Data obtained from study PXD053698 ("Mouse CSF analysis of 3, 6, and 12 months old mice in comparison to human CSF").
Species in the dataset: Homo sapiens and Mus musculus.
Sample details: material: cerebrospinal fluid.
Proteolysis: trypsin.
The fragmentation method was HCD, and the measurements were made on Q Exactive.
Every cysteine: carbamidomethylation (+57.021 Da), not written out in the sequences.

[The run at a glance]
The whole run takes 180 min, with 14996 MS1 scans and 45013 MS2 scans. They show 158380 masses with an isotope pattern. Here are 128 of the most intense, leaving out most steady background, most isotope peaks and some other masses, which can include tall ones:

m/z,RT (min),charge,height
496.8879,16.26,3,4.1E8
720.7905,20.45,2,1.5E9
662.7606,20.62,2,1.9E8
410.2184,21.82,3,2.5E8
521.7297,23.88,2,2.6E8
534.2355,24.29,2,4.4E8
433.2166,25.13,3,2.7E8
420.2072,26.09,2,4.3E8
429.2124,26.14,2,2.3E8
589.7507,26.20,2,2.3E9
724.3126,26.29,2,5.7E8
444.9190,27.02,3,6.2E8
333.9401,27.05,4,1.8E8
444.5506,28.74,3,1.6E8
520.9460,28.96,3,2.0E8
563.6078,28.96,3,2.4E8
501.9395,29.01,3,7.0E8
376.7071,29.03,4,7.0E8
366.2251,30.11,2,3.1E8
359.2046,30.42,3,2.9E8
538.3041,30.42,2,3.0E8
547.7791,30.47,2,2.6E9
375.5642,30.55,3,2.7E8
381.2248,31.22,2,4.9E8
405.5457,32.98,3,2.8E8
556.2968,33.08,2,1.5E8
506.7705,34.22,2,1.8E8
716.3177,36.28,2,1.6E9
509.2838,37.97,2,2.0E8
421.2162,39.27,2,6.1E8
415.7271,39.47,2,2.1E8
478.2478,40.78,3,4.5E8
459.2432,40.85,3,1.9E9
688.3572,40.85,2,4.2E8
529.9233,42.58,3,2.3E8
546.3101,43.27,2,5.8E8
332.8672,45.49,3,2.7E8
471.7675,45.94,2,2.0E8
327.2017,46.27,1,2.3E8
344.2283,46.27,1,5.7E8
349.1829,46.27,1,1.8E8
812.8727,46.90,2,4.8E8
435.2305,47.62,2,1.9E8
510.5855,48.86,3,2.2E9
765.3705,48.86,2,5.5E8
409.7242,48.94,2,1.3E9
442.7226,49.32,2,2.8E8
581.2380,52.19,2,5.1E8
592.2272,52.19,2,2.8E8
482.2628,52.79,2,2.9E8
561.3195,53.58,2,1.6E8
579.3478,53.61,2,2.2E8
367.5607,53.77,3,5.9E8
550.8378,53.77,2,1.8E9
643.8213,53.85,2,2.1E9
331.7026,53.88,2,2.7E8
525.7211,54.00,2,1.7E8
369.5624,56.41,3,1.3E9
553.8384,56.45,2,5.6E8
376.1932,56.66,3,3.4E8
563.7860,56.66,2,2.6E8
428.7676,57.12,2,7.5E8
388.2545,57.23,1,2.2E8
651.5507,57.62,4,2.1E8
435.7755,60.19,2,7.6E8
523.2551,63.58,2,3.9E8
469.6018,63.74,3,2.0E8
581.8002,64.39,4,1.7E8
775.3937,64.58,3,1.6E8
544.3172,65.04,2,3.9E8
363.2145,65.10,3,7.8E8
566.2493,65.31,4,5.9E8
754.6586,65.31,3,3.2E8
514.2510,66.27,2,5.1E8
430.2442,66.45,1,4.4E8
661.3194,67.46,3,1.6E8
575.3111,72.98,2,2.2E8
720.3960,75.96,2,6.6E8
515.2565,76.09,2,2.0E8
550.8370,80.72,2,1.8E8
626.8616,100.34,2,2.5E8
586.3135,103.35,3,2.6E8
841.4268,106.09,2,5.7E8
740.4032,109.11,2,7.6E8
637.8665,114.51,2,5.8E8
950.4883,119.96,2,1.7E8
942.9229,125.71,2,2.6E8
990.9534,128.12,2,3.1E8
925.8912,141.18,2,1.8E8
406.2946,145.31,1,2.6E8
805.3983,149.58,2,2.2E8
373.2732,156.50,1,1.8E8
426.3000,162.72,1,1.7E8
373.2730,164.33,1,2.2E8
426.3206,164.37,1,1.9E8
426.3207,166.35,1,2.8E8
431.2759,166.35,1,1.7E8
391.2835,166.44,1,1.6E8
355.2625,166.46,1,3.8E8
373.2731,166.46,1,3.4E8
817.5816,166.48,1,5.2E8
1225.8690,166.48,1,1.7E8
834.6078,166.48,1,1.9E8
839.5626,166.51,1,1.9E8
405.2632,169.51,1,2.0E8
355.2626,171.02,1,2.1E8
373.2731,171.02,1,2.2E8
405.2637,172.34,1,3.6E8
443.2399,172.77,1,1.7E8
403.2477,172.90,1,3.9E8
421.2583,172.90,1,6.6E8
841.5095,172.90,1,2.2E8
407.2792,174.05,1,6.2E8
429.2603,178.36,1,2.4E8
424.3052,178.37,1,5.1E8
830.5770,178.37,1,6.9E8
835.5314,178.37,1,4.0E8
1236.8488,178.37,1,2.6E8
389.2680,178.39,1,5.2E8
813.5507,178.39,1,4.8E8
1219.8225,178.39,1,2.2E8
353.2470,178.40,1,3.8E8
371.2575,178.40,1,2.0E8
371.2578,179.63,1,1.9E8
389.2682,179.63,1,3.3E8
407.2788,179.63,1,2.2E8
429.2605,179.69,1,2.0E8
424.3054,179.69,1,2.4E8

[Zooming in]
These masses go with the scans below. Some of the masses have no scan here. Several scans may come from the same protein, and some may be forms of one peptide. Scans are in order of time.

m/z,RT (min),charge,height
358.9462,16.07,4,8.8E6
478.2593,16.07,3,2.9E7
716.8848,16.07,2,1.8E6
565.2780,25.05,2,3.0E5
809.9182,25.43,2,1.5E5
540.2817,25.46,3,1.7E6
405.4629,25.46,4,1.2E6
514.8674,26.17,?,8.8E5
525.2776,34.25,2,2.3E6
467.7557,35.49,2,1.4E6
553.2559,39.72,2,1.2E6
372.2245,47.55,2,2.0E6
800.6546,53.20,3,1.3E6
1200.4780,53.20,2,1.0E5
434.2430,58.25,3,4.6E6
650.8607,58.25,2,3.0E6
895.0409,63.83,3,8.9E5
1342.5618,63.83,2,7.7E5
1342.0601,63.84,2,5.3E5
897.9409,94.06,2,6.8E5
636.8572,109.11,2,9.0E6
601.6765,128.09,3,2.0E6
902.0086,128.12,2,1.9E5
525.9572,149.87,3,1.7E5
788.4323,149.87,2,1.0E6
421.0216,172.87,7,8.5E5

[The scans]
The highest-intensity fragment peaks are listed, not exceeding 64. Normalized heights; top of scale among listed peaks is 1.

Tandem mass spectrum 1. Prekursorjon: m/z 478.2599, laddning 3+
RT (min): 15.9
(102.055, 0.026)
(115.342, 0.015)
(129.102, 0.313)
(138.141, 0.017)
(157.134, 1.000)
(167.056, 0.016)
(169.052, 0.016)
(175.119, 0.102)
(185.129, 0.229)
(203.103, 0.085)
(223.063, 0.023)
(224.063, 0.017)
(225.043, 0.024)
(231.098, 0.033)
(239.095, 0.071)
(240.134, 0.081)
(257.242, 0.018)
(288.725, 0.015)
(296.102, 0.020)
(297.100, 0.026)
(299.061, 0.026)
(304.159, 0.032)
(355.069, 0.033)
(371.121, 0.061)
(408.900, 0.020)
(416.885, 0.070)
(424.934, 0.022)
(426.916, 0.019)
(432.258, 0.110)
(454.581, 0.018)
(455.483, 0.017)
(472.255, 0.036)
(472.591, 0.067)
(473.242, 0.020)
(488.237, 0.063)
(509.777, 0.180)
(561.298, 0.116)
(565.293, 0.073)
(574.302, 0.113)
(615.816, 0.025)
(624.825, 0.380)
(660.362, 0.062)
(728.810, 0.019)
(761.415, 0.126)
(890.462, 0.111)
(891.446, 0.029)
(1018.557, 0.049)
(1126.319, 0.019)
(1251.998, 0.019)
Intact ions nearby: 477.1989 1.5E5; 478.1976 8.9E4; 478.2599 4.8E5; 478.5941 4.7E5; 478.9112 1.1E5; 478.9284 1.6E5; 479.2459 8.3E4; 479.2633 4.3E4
Assignments:
m/z 175.119: y1+ +R
m/z 304.159: y2+ +E
m/z 432.258: y3+ +K
m/z 561.298: y4+ +E
m/z 660.362: y5+ +V
m/z 761.415: y6+ +T
m/z 890.462: y7+ +E
m/z 1018.557: y8+ +K
m/z 509.777: y8++
m/z 574.302: y9++ +E
m/z 624.825: y10++ +T
m/z 416.885: y10+++
m/z 454.581: y11+++ +I
m/z 185.129: b2+ +AI
m/z 565.293: y9-H2O++
m/z 615.816: y10-H2O++
m/z 157.134: a2+
m/z 472.255: prec-H2O+++
m/z 472.591: prec-NH3+++
m/z 203.103: internal TE-CO
m/z 231.098: internal TE
m/z 488.237: internal TEKE
m/z 102.055: imm(E)
Sequence: AITEKETVEKER [firm, 99%]

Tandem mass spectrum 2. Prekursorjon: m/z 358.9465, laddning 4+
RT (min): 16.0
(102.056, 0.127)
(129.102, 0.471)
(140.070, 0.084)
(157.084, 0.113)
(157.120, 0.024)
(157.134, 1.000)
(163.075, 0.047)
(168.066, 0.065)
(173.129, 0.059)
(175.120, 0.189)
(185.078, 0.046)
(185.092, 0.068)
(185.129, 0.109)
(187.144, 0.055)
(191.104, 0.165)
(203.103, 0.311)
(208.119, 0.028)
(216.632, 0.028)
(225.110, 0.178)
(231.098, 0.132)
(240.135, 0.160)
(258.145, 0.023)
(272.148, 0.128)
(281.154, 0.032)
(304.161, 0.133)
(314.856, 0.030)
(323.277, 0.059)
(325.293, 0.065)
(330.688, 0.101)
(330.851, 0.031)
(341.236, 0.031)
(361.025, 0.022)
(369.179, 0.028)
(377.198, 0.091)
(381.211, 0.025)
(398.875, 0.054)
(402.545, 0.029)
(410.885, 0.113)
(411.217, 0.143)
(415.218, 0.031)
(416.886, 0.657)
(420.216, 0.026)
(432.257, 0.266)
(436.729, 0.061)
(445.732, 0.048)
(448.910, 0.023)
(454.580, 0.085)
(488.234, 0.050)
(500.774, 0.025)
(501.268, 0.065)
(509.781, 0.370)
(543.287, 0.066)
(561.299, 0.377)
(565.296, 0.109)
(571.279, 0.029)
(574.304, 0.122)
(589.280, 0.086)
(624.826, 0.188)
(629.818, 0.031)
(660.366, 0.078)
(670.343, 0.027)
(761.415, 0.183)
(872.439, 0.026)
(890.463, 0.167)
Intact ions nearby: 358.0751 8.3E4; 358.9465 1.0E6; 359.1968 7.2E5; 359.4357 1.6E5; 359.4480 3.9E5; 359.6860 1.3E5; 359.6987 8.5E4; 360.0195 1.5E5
Same neutral mass as scan 1, in a different charge state and at about the same time. The peaks in common include that scan's y5+, y6+, y7+, y8++, y9++, y10++, y10+++ and y11+++.
Assignments:
m/z 175.120: y1+ +R
m/z 304.161: y2+ +E
m/z 432.257: y3+ +K
m/z 216.632: y3++
m/z 561.299: y4+ +E
m/z 281.154: y4++
m/z 660.366: y5+ +V
m/z 330.688: y5++
m/z 761.415: y6+ +T
m/z 381.211: y6++
m/z 890.463: y7+ +E
m/z 445.732: y7++
m/z 509.781: y8++ +K
m/z 574.304: y9++ +E
m/z 624.826: y10++ +T
m/z 416.886: y10+++
m/z 454.580: y11+++ +I
m/z 185.129: b2+ +AI
m/z 415.218: b4+ +TE
m/z 501.268: b9++
m/z 208.119: y3-NH3++
m/z 543.287: y4-H2O+
m/z 272.148: y4-H2O++
m/z 872.439: y7-H2O+
m/z 436.729: y7-H2O++
m/z 500.774: y8-H2O++
m/z 565.296: y9-H2O++
m/z 157.134: a2+
m/z 203.103: internal TE-CO
m/z 231.098: internal TE
m/z 240.135: internal EK-H2O
m/z 258.145: internal EK
m/z 488.234: internal TEKE
m/z 102.056: imm(E)
Sequence: AITEKETVEKER [firm, 99%]

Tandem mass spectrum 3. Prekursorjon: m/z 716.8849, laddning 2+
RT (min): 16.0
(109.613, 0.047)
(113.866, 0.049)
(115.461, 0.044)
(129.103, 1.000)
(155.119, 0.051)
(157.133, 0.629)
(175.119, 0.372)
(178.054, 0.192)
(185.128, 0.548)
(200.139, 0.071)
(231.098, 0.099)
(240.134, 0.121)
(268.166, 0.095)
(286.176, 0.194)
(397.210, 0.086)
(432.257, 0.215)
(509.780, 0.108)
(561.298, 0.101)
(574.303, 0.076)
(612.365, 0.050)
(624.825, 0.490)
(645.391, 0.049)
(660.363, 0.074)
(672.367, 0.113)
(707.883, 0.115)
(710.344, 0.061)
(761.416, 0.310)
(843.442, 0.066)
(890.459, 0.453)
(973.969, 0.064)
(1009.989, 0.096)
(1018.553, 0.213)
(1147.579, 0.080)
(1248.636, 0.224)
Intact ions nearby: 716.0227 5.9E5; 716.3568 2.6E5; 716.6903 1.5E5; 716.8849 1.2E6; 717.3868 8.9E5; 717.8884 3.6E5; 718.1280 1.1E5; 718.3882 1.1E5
The same neutral mass as scan 2, at another charge and at about the same time. Shared peaks include that scan's y3+, y4+, y5+, y6+, y7+, y8++, y9++ and y10++.
Assignments:
m/z 175.119: y1+ +R
m/z 432.257: y3+ +KE
m/z 561.298: y4+ +E
m/z 660.363: y5+ +V
m/z 761.416: y6+ +T
m/z 890.459: y7+ +E
m/z 1018.553: y8+ +K
m/z 509.780: y8++
m/z 574.303: y9++ +E
m/z 1248.636: y10+ +T
m/z 624.825: y10++
m/z 185.128: b2+ +AI
m/z 286.176: b3+ +T
m/z 268.166: b3-H2O+
m/z 397.210: b4-H2O+
m/z 157.133: a2+
m/z 707.883: prec-H2O++
m/z 231.098: internal TE
Sequence: AITEKETVEKER [firm, 99%]

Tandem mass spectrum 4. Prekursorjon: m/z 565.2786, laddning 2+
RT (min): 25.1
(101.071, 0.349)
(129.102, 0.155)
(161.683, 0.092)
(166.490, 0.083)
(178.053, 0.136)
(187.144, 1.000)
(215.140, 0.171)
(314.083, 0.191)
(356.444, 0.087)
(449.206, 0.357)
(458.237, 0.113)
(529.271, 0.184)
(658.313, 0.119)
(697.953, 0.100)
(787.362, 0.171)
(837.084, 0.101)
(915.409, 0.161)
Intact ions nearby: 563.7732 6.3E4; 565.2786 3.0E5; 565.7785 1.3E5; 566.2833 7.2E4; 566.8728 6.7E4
Assignments:
m/z 458.237: y4+
m/z 529.271: y5+ +A
m/z 658.313: y6+ +E
m/z 787.362: y7+ +E
m/z 915.409: y8+ +Q
m/z 215.140: b2+ +TL
m/z 449.206: y8-H2O++
m/z 187.144: a2+
m/z 101.071: imm(Q)
Sequence: TLQEEAGPER [firm, 99%]

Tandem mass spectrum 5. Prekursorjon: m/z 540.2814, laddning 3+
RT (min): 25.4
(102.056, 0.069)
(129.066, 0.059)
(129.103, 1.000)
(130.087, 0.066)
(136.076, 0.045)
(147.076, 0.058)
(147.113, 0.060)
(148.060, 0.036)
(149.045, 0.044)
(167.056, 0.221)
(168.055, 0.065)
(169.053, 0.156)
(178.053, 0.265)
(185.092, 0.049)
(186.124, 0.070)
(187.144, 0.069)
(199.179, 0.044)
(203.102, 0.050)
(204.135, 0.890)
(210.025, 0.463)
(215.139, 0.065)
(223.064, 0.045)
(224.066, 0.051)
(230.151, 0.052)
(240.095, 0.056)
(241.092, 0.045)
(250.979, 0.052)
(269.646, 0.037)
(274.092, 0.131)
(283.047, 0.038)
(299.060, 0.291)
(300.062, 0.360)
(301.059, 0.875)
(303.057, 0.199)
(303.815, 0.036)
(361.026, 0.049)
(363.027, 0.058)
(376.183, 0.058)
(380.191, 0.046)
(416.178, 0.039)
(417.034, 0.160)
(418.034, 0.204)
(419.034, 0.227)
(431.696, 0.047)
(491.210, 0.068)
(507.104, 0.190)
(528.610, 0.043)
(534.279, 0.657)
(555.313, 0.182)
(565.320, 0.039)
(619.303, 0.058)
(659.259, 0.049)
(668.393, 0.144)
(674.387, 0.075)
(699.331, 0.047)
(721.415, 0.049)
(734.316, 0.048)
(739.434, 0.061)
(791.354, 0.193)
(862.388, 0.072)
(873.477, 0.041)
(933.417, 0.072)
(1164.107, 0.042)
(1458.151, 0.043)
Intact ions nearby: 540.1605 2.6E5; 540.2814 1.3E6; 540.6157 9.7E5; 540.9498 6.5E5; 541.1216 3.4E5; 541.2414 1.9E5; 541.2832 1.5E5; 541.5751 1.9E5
Assignments:
m/z 147.113: y1+ +K
m/z 204.135: y2+ +G
m/z 376.183: y4+ +GD
m/z 491.210: y5+ +D
m/z 619.303: y6+ +K
m/z 791.354: y8+ +GD
m/z 862.388: y9+ +A
m/z 431.696: y9++
m/z 933.417: y10+ +A
m/z 129.103: y1-H2O+
m/z 130.087: y1-NH3+
m/z 186.124: y2-H2O+
m/z 555.313: b5-H2O+
m/z 668.393: b6-H2O+
m/z 739.434: b7-H2O+
m/z 102.056: a1+
m/z 203.102: a2+
m/z 534.279: prec-H2O+++
m/z 416.178: internal GDKD
Sequence: ETKTLLAAGDKDGDGK [firm, 99%]

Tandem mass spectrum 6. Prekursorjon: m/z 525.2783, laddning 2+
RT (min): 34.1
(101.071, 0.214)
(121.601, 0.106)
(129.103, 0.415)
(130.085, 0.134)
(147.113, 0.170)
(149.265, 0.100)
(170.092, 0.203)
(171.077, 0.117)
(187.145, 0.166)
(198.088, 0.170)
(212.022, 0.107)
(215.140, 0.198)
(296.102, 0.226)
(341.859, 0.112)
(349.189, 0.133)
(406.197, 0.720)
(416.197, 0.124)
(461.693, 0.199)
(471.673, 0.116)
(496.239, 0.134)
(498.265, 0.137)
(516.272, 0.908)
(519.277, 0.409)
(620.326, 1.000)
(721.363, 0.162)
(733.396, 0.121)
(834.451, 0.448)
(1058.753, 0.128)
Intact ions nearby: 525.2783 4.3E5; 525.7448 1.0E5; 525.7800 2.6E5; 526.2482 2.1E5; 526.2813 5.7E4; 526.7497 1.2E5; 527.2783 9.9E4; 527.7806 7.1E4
Assignments:
m/z 147.113: y1+ +K
m/z 406.197: y4+ +SGD
m/z 519.277: y5+ +I
m/z 620.326: y6+ +T
m/z 733.396: y7+ +I
m/z 834.451: y8+ +T
m/z 129.103: y1-H2O+
m/z 130.085: y1-NH3+
m/z 198.088: b2-H2O+
m/z 101.071: a1+
m/z 516.272: prec-H2O++
m/z 187.145: internal TI-CO
m/z 215.140: internal TI
Sequence: QSTITISGDK [firm, 99%]

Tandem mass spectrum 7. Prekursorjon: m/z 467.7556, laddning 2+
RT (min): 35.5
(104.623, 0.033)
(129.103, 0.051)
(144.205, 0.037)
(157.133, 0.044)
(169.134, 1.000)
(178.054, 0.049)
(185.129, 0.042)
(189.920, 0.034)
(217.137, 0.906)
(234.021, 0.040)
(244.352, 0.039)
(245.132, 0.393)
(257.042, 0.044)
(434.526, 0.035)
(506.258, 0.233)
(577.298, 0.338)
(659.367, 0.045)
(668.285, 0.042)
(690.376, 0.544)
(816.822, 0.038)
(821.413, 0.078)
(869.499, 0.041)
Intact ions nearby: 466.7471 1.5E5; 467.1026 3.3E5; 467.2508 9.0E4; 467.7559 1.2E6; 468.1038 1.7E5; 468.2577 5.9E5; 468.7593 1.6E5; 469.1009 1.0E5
Assignments:
m/z 506.258: y5+
m/z 577.298: y6+ +A
m/z 690.376: y7+ +L
m/z 821.413: y8+ +M
m/z 245.132: b2+ +LM
m/z 129.103: y1-H2O+
m/z 217.137: a2+
m/z 157.133: internal LA-CO
m/z 185.129: internal LA
Sequence: LMLAGSSQK [firm, 99%]

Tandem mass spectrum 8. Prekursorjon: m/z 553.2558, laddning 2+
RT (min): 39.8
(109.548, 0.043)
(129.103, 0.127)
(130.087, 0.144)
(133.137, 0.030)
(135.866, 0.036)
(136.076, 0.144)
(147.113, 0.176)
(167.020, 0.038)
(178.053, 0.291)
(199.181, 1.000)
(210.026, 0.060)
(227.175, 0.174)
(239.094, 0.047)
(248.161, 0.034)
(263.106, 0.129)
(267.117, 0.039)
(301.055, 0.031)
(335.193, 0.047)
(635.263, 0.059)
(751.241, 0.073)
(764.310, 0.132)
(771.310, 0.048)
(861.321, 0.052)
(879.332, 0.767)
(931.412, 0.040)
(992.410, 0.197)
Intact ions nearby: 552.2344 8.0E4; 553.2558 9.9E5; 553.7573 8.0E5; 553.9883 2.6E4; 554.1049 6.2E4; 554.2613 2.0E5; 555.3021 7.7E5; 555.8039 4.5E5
Assignments:
m/z 147.113: y1+ +K
m/z 248.161: y2+ +T
m/z 335.193: y3+ +S
m/z 635.263: y5+ +YD(+21.98)
m/z 764.310: y6+ +E
m/z 879.332: y7+ +D
m/z 992.410: y8+ +I
m/z 227.175: b2+ +LI
m/z 771.310: b6+
m/z 129.103: y1-H2O+
m/z 130.087: y1-NH3+
m/z 861.321: y7-H2O+
m/z 199.181: a2+
m/z 136.076: imm(Y)
Sequence: LIDEYDSTK with a sodium ion in place of a proton (+21.982 Da); the site is not settled [good, 90%]

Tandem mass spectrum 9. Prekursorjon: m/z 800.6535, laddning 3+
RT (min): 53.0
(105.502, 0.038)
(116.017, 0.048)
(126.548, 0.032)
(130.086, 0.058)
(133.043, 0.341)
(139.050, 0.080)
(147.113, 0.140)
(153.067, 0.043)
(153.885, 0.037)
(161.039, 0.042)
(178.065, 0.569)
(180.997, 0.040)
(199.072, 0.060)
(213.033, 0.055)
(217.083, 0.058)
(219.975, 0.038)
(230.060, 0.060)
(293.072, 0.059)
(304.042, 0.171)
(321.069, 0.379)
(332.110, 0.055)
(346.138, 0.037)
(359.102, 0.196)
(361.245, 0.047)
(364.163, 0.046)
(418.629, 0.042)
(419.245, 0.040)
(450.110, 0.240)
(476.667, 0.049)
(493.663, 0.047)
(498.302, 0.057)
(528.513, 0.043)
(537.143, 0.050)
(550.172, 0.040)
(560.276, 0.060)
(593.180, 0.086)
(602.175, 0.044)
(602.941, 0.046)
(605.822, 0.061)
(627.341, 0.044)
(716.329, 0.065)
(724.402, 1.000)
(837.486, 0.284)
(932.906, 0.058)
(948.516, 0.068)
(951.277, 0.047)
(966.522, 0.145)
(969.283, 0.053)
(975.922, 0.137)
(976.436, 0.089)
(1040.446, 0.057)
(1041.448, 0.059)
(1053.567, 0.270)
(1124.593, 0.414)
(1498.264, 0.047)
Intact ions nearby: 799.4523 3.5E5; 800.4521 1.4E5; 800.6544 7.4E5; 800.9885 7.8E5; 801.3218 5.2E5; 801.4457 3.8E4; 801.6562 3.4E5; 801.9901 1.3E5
Assignments:
m/z 147.113: y1+ +K
m/z 361.245: y3+ +TI
m/z 498.302: y4+ +H
m/z 627.341: y5+ +E
m/z 724.402: y6+ +P
m/z 837.486: y7+ +L
m/z 419.245: y7++
m/z 966.522: y8+ +E
m/z 1053.567: y9+ +S
m/z 1124.593: y10+ +A
m/z 716.329: y12++ +CM(+15.99)
m/z 975.922: y17++
m/z 1040.446: y18++ +E
m/z 321.069: b2+ +CC
m/z 450.110: b3+ +E
m/z 537.143: b4+ +S
m/z 969.283: b8+
m/z 130.086: y1-NH3+
m/z 948.516: y8-H2O+
m/z 951.277: b8-H2O+
m/z 133.043: a1+
m/z 293.072: a2+
m/z 199.072: internal ES-H2O
m/z 217.083: internal ES
m/z 332.110: internal SED
m/z 364.163: internal PEH
Sequence: CCESTSEDCM(+15.99)ASELPEHTIK [firm, 99%]

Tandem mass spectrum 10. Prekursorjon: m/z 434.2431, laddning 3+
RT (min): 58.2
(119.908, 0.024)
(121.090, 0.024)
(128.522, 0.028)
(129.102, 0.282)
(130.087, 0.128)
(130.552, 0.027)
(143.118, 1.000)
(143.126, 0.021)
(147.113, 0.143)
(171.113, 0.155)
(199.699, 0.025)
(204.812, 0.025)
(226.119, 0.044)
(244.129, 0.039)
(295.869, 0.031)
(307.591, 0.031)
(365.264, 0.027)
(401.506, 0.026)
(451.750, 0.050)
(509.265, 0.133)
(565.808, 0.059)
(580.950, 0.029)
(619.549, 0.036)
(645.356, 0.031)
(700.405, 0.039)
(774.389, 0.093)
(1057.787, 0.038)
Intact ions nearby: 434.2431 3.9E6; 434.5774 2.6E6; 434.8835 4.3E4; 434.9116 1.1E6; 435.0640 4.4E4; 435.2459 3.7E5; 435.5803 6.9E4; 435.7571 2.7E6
Assignments:
m/z 147.113: y1+ +K
m/z 645.356: y6+
m/z 451.750: y8++ +KE
m/z 509.265: y9++ +D
m/z 565.808: y10++ +L
m/z 171.113: b2+ +GI
m/z 129.102: y1-H2O+
m/z 130.087: y1-NH3+
m/z 143.118: a2+
m/z 244.129: internal DK
Sequence: GILDKEEANAIK [firm, 99%]

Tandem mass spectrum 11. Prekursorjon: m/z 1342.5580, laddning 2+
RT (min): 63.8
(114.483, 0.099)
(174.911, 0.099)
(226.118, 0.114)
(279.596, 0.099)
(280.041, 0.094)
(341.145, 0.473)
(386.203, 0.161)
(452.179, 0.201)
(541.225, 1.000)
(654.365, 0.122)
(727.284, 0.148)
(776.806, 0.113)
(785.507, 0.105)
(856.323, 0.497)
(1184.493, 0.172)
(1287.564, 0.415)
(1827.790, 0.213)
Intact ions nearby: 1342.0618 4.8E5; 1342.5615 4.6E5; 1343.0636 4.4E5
Assignments:
m/z 1287.564: y12+
m/z 1827.790: y18+
m/z 1184.493: y24++
m/z 541.225: b6+
m/z 727.284: b8+ +DA
m/z 856.323: b9+ +E
m/z 386.203: y3-H2O+
m/z 452.179: b5-H2O+
m/z 226.118: internal PGA
m/z 341.145: internal PGAD
Sequence: DAEPGADAEPGADAEPGADDAEEVEQK with an M+1 precursor [tentative, 60%]

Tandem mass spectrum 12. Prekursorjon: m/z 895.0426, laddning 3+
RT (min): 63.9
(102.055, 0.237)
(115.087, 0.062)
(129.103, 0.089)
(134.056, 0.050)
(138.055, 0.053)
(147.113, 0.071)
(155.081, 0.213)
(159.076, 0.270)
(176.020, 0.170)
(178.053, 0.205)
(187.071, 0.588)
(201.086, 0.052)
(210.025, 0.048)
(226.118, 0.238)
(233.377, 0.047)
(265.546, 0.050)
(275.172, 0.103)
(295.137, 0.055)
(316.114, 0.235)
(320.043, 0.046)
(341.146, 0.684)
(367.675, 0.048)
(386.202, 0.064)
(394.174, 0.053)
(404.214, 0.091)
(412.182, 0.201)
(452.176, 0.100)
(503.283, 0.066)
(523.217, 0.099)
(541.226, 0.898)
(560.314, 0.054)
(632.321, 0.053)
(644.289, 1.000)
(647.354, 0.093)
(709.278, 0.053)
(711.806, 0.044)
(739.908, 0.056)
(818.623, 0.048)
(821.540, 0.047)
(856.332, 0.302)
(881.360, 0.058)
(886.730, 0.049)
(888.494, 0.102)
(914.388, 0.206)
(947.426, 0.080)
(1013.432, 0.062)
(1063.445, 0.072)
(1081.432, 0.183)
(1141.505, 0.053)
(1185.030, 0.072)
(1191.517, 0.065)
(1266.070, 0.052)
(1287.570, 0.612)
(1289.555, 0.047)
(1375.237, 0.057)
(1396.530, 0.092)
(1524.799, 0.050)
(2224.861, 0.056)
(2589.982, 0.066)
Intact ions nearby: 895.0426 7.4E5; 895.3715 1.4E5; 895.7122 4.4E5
Assignments:
m/z 147.113: y1+ +K
m/z 275.172: y2+ +Q
m/z 404.214: y3+ +E
m/z 503.283: y4+ +V
m/z 632.321: y5+ +E
m/z 947.426: y8+ +DAE
m/z 1287.570: y12+
m/z 644.289: y12++
m/z 187.071: b2+ +DA
m/z 316.114: b3+ +E
m/z 541.226: b6+ +PGA
m/z 856.332: b9+ +DAE
m/z 129.103: y1-H2O+
m/z 386.202: y3-H2O+
m/z 452.176: b5-H2O+
m/z 523.217: b6-H2O+
m/z 709.278: b8-H2O+
m/z 159.076: a2+
m/z 155.081: internal PG
m/z 201.086: internal AE
m/z 226.118: internal PGA
m/z 341.146: internal PGAD
m/z 412.182: internal PGADA
m/z 102.055: imm(E)
Sequence: DAEPGADAEPGADAEPGADDAEEVEQK [good, 90%]

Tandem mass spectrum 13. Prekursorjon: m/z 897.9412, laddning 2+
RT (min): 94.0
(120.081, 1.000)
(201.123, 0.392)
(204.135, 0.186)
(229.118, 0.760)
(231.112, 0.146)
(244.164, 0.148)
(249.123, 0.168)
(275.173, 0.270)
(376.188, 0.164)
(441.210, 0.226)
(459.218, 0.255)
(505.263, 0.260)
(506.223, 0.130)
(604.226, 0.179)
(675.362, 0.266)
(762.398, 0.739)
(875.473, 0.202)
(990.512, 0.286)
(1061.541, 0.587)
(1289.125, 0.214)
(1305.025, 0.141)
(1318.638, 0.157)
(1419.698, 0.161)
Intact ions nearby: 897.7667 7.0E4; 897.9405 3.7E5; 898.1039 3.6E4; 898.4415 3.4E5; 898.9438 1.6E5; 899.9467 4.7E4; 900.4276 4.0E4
Assignments: no ion series assigned
Sequence: none found

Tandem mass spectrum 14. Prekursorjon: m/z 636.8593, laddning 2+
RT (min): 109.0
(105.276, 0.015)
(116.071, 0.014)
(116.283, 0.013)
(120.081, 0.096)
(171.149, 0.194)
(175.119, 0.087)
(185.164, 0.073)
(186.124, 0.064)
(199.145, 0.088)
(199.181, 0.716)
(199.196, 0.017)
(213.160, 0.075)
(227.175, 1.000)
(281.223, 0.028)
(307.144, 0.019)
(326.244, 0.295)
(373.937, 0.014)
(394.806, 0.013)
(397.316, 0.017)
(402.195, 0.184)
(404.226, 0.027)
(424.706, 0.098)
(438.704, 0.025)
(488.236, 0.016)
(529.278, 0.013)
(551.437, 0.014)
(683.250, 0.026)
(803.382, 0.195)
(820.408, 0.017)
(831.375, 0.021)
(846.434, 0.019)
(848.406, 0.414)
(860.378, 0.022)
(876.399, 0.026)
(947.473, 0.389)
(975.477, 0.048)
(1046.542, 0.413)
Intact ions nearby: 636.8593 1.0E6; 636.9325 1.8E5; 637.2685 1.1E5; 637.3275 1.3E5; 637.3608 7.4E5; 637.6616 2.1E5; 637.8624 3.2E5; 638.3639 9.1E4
Assignments: no ion series assigned
Sequence: unidentified

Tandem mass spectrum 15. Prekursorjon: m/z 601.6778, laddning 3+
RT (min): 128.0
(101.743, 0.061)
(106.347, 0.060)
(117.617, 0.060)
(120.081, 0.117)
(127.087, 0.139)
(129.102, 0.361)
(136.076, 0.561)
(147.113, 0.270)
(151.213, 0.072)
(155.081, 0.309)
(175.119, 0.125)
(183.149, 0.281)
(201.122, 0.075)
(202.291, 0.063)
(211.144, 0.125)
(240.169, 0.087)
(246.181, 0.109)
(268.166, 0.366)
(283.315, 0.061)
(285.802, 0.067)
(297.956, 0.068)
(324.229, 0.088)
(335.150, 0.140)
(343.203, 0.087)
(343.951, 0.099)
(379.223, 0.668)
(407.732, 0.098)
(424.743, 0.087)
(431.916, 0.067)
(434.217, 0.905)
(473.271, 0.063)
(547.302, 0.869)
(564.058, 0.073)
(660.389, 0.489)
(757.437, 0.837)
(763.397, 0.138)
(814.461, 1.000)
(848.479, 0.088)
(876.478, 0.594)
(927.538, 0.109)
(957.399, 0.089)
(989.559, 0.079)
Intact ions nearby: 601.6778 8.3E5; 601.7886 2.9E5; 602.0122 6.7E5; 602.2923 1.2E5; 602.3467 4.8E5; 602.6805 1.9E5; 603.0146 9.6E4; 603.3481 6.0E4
Assignments:
m/z 175.119: y1+ +R
m/z 335.150: y2+ +C
m/z 434.217: y3+ +V
m/z 547.302: y4+ +I
m/z 660.389: y5+ +L
m/z 757.437: y6+ +P
m/z 379.223: y6++
m/z 814.461: y7+ +G
m/z 407.732: y7++
m/z 927.538: y8+ +I
m/z 763.397: b7+
m/z 876.478: b8+ +L
m/z 989.559: b9+ +I
m/z 211.144: b2-NH3+
m/z 127.087: internal GP-CO
m/z 155.081: internal GP
m/z 268.166: internal IGP
m/z 324.229: internal PLI
m/z 136.076: imm(Y)
Sequence: VKDLYSGLIGPLIVCR [firm, 99%]

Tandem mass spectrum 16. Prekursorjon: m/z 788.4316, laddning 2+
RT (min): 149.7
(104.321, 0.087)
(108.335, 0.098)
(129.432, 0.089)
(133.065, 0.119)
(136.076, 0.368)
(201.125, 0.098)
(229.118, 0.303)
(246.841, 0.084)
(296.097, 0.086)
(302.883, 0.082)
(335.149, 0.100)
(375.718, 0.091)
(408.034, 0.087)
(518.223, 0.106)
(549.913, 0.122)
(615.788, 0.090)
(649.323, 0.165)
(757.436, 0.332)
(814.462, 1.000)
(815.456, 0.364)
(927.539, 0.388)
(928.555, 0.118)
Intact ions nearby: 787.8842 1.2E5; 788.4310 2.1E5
Compared with scan 15, this peptide measures about 227.16 Da lighter. Shared peaks include that scan's y2+, y6+, y7+ and y8+. Moved by the same mass: that scan's b8+ to 649.323 (b6+ here).
Assignments:
m/z 335.149: y2+ +CR
m/z 757.436: y6+
m/z 814.462: y7+ +G
m/z 927.539: y8+ +I
m/z 229.118: b2+ +DL
m/z 649.323: b6+
m/z 518.223: b5-H2O+
m/z 201.125: a2+
m/z 136.076: imm(Y)
Sequence: DLYSGLIGPLIVCR [good, 90%]

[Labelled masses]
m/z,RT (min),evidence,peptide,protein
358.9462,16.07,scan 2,AITEKETVEKER,Scg3
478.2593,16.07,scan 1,AITEKETVEKER,Scg3
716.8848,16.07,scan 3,AITEKETVEKER,Scg3
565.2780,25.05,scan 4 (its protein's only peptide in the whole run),TLQEEAGPER,Vwa1 (rests on one peptide)
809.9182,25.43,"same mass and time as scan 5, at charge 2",ETKTLLAAGDKDGDGK,Pvalb
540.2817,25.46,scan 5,ETKTLLAAGDKDGDGK,Pvalb
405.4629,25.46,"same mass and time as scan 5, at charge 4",ETKTLLAAGDKDGDGK,Pvalb
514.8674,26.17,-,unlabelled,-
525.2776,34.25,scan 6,QSTITISGDK,Gpld1
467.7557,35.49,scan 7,LMLAGSSQK,Gpld1
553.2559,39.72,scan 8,LIDEYDSTK + a sodium ion in place of a proton (+21.982 Da) (site open),Scg3
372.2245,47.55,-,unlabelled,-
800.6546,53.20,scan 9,CCESTSEDCM(+15.99)ASELPEHTIK,Gc
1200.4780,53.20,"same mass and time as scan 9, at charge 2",CCESTSEDCM(+15.99)ASELPEHTIK,Gc
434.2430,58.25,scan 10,GILDKEEANAIK,Scg3
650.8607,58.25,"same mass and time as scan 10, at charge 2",GILDKEEANAIK,Scg3
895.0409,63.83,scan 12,DAEPGADAEPGADAEPGADDAEEVEQK,Pnoc
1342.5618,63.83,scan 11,DAEPGADAEPGADAEPGADDAEEVEQK with an M+1 precursor (uncertain),"Pnoc, if the peptide is right"
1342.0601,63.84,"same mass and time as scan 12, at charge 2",DAEPGADAEPGADAEPGADDAEEVEQK,Pnoc
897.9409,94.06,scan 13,unlabelled,-
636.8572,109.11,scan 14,unlabelled,-
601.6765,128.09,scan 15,VKDLYSGLIGPLIVCR,CP
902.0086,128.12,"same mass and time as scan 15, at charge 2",VKDLYSGLIGPLIVCR,CP
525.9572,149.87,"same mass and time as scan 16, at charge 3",DLYSGLIGPLIVCR,CP
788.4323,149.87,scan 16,DLYSGLIGPLIVCR,CP
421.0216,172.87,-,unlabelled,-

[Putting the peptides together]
- Scans 1, 2, 3, 8 and 10: 3 peptides of Secretogranin-3 (Scg3, P47867). These scans cover residues 83-94, 119-127 and 454-465 of its 471 residues.
- Scans 6 and 7: 2 peptides of Phosphatidylinositol-glycan-specific phospholipase D (Gpld1, O70362). These scans cover residues 349-357 and 629-638 of its 837 residues.
- Scans 15 and 16: 2 peptides of Ceruloplasmin (CP, P00450, Homo sapiens). These scans cover residues 886-901 of its 1065 residues.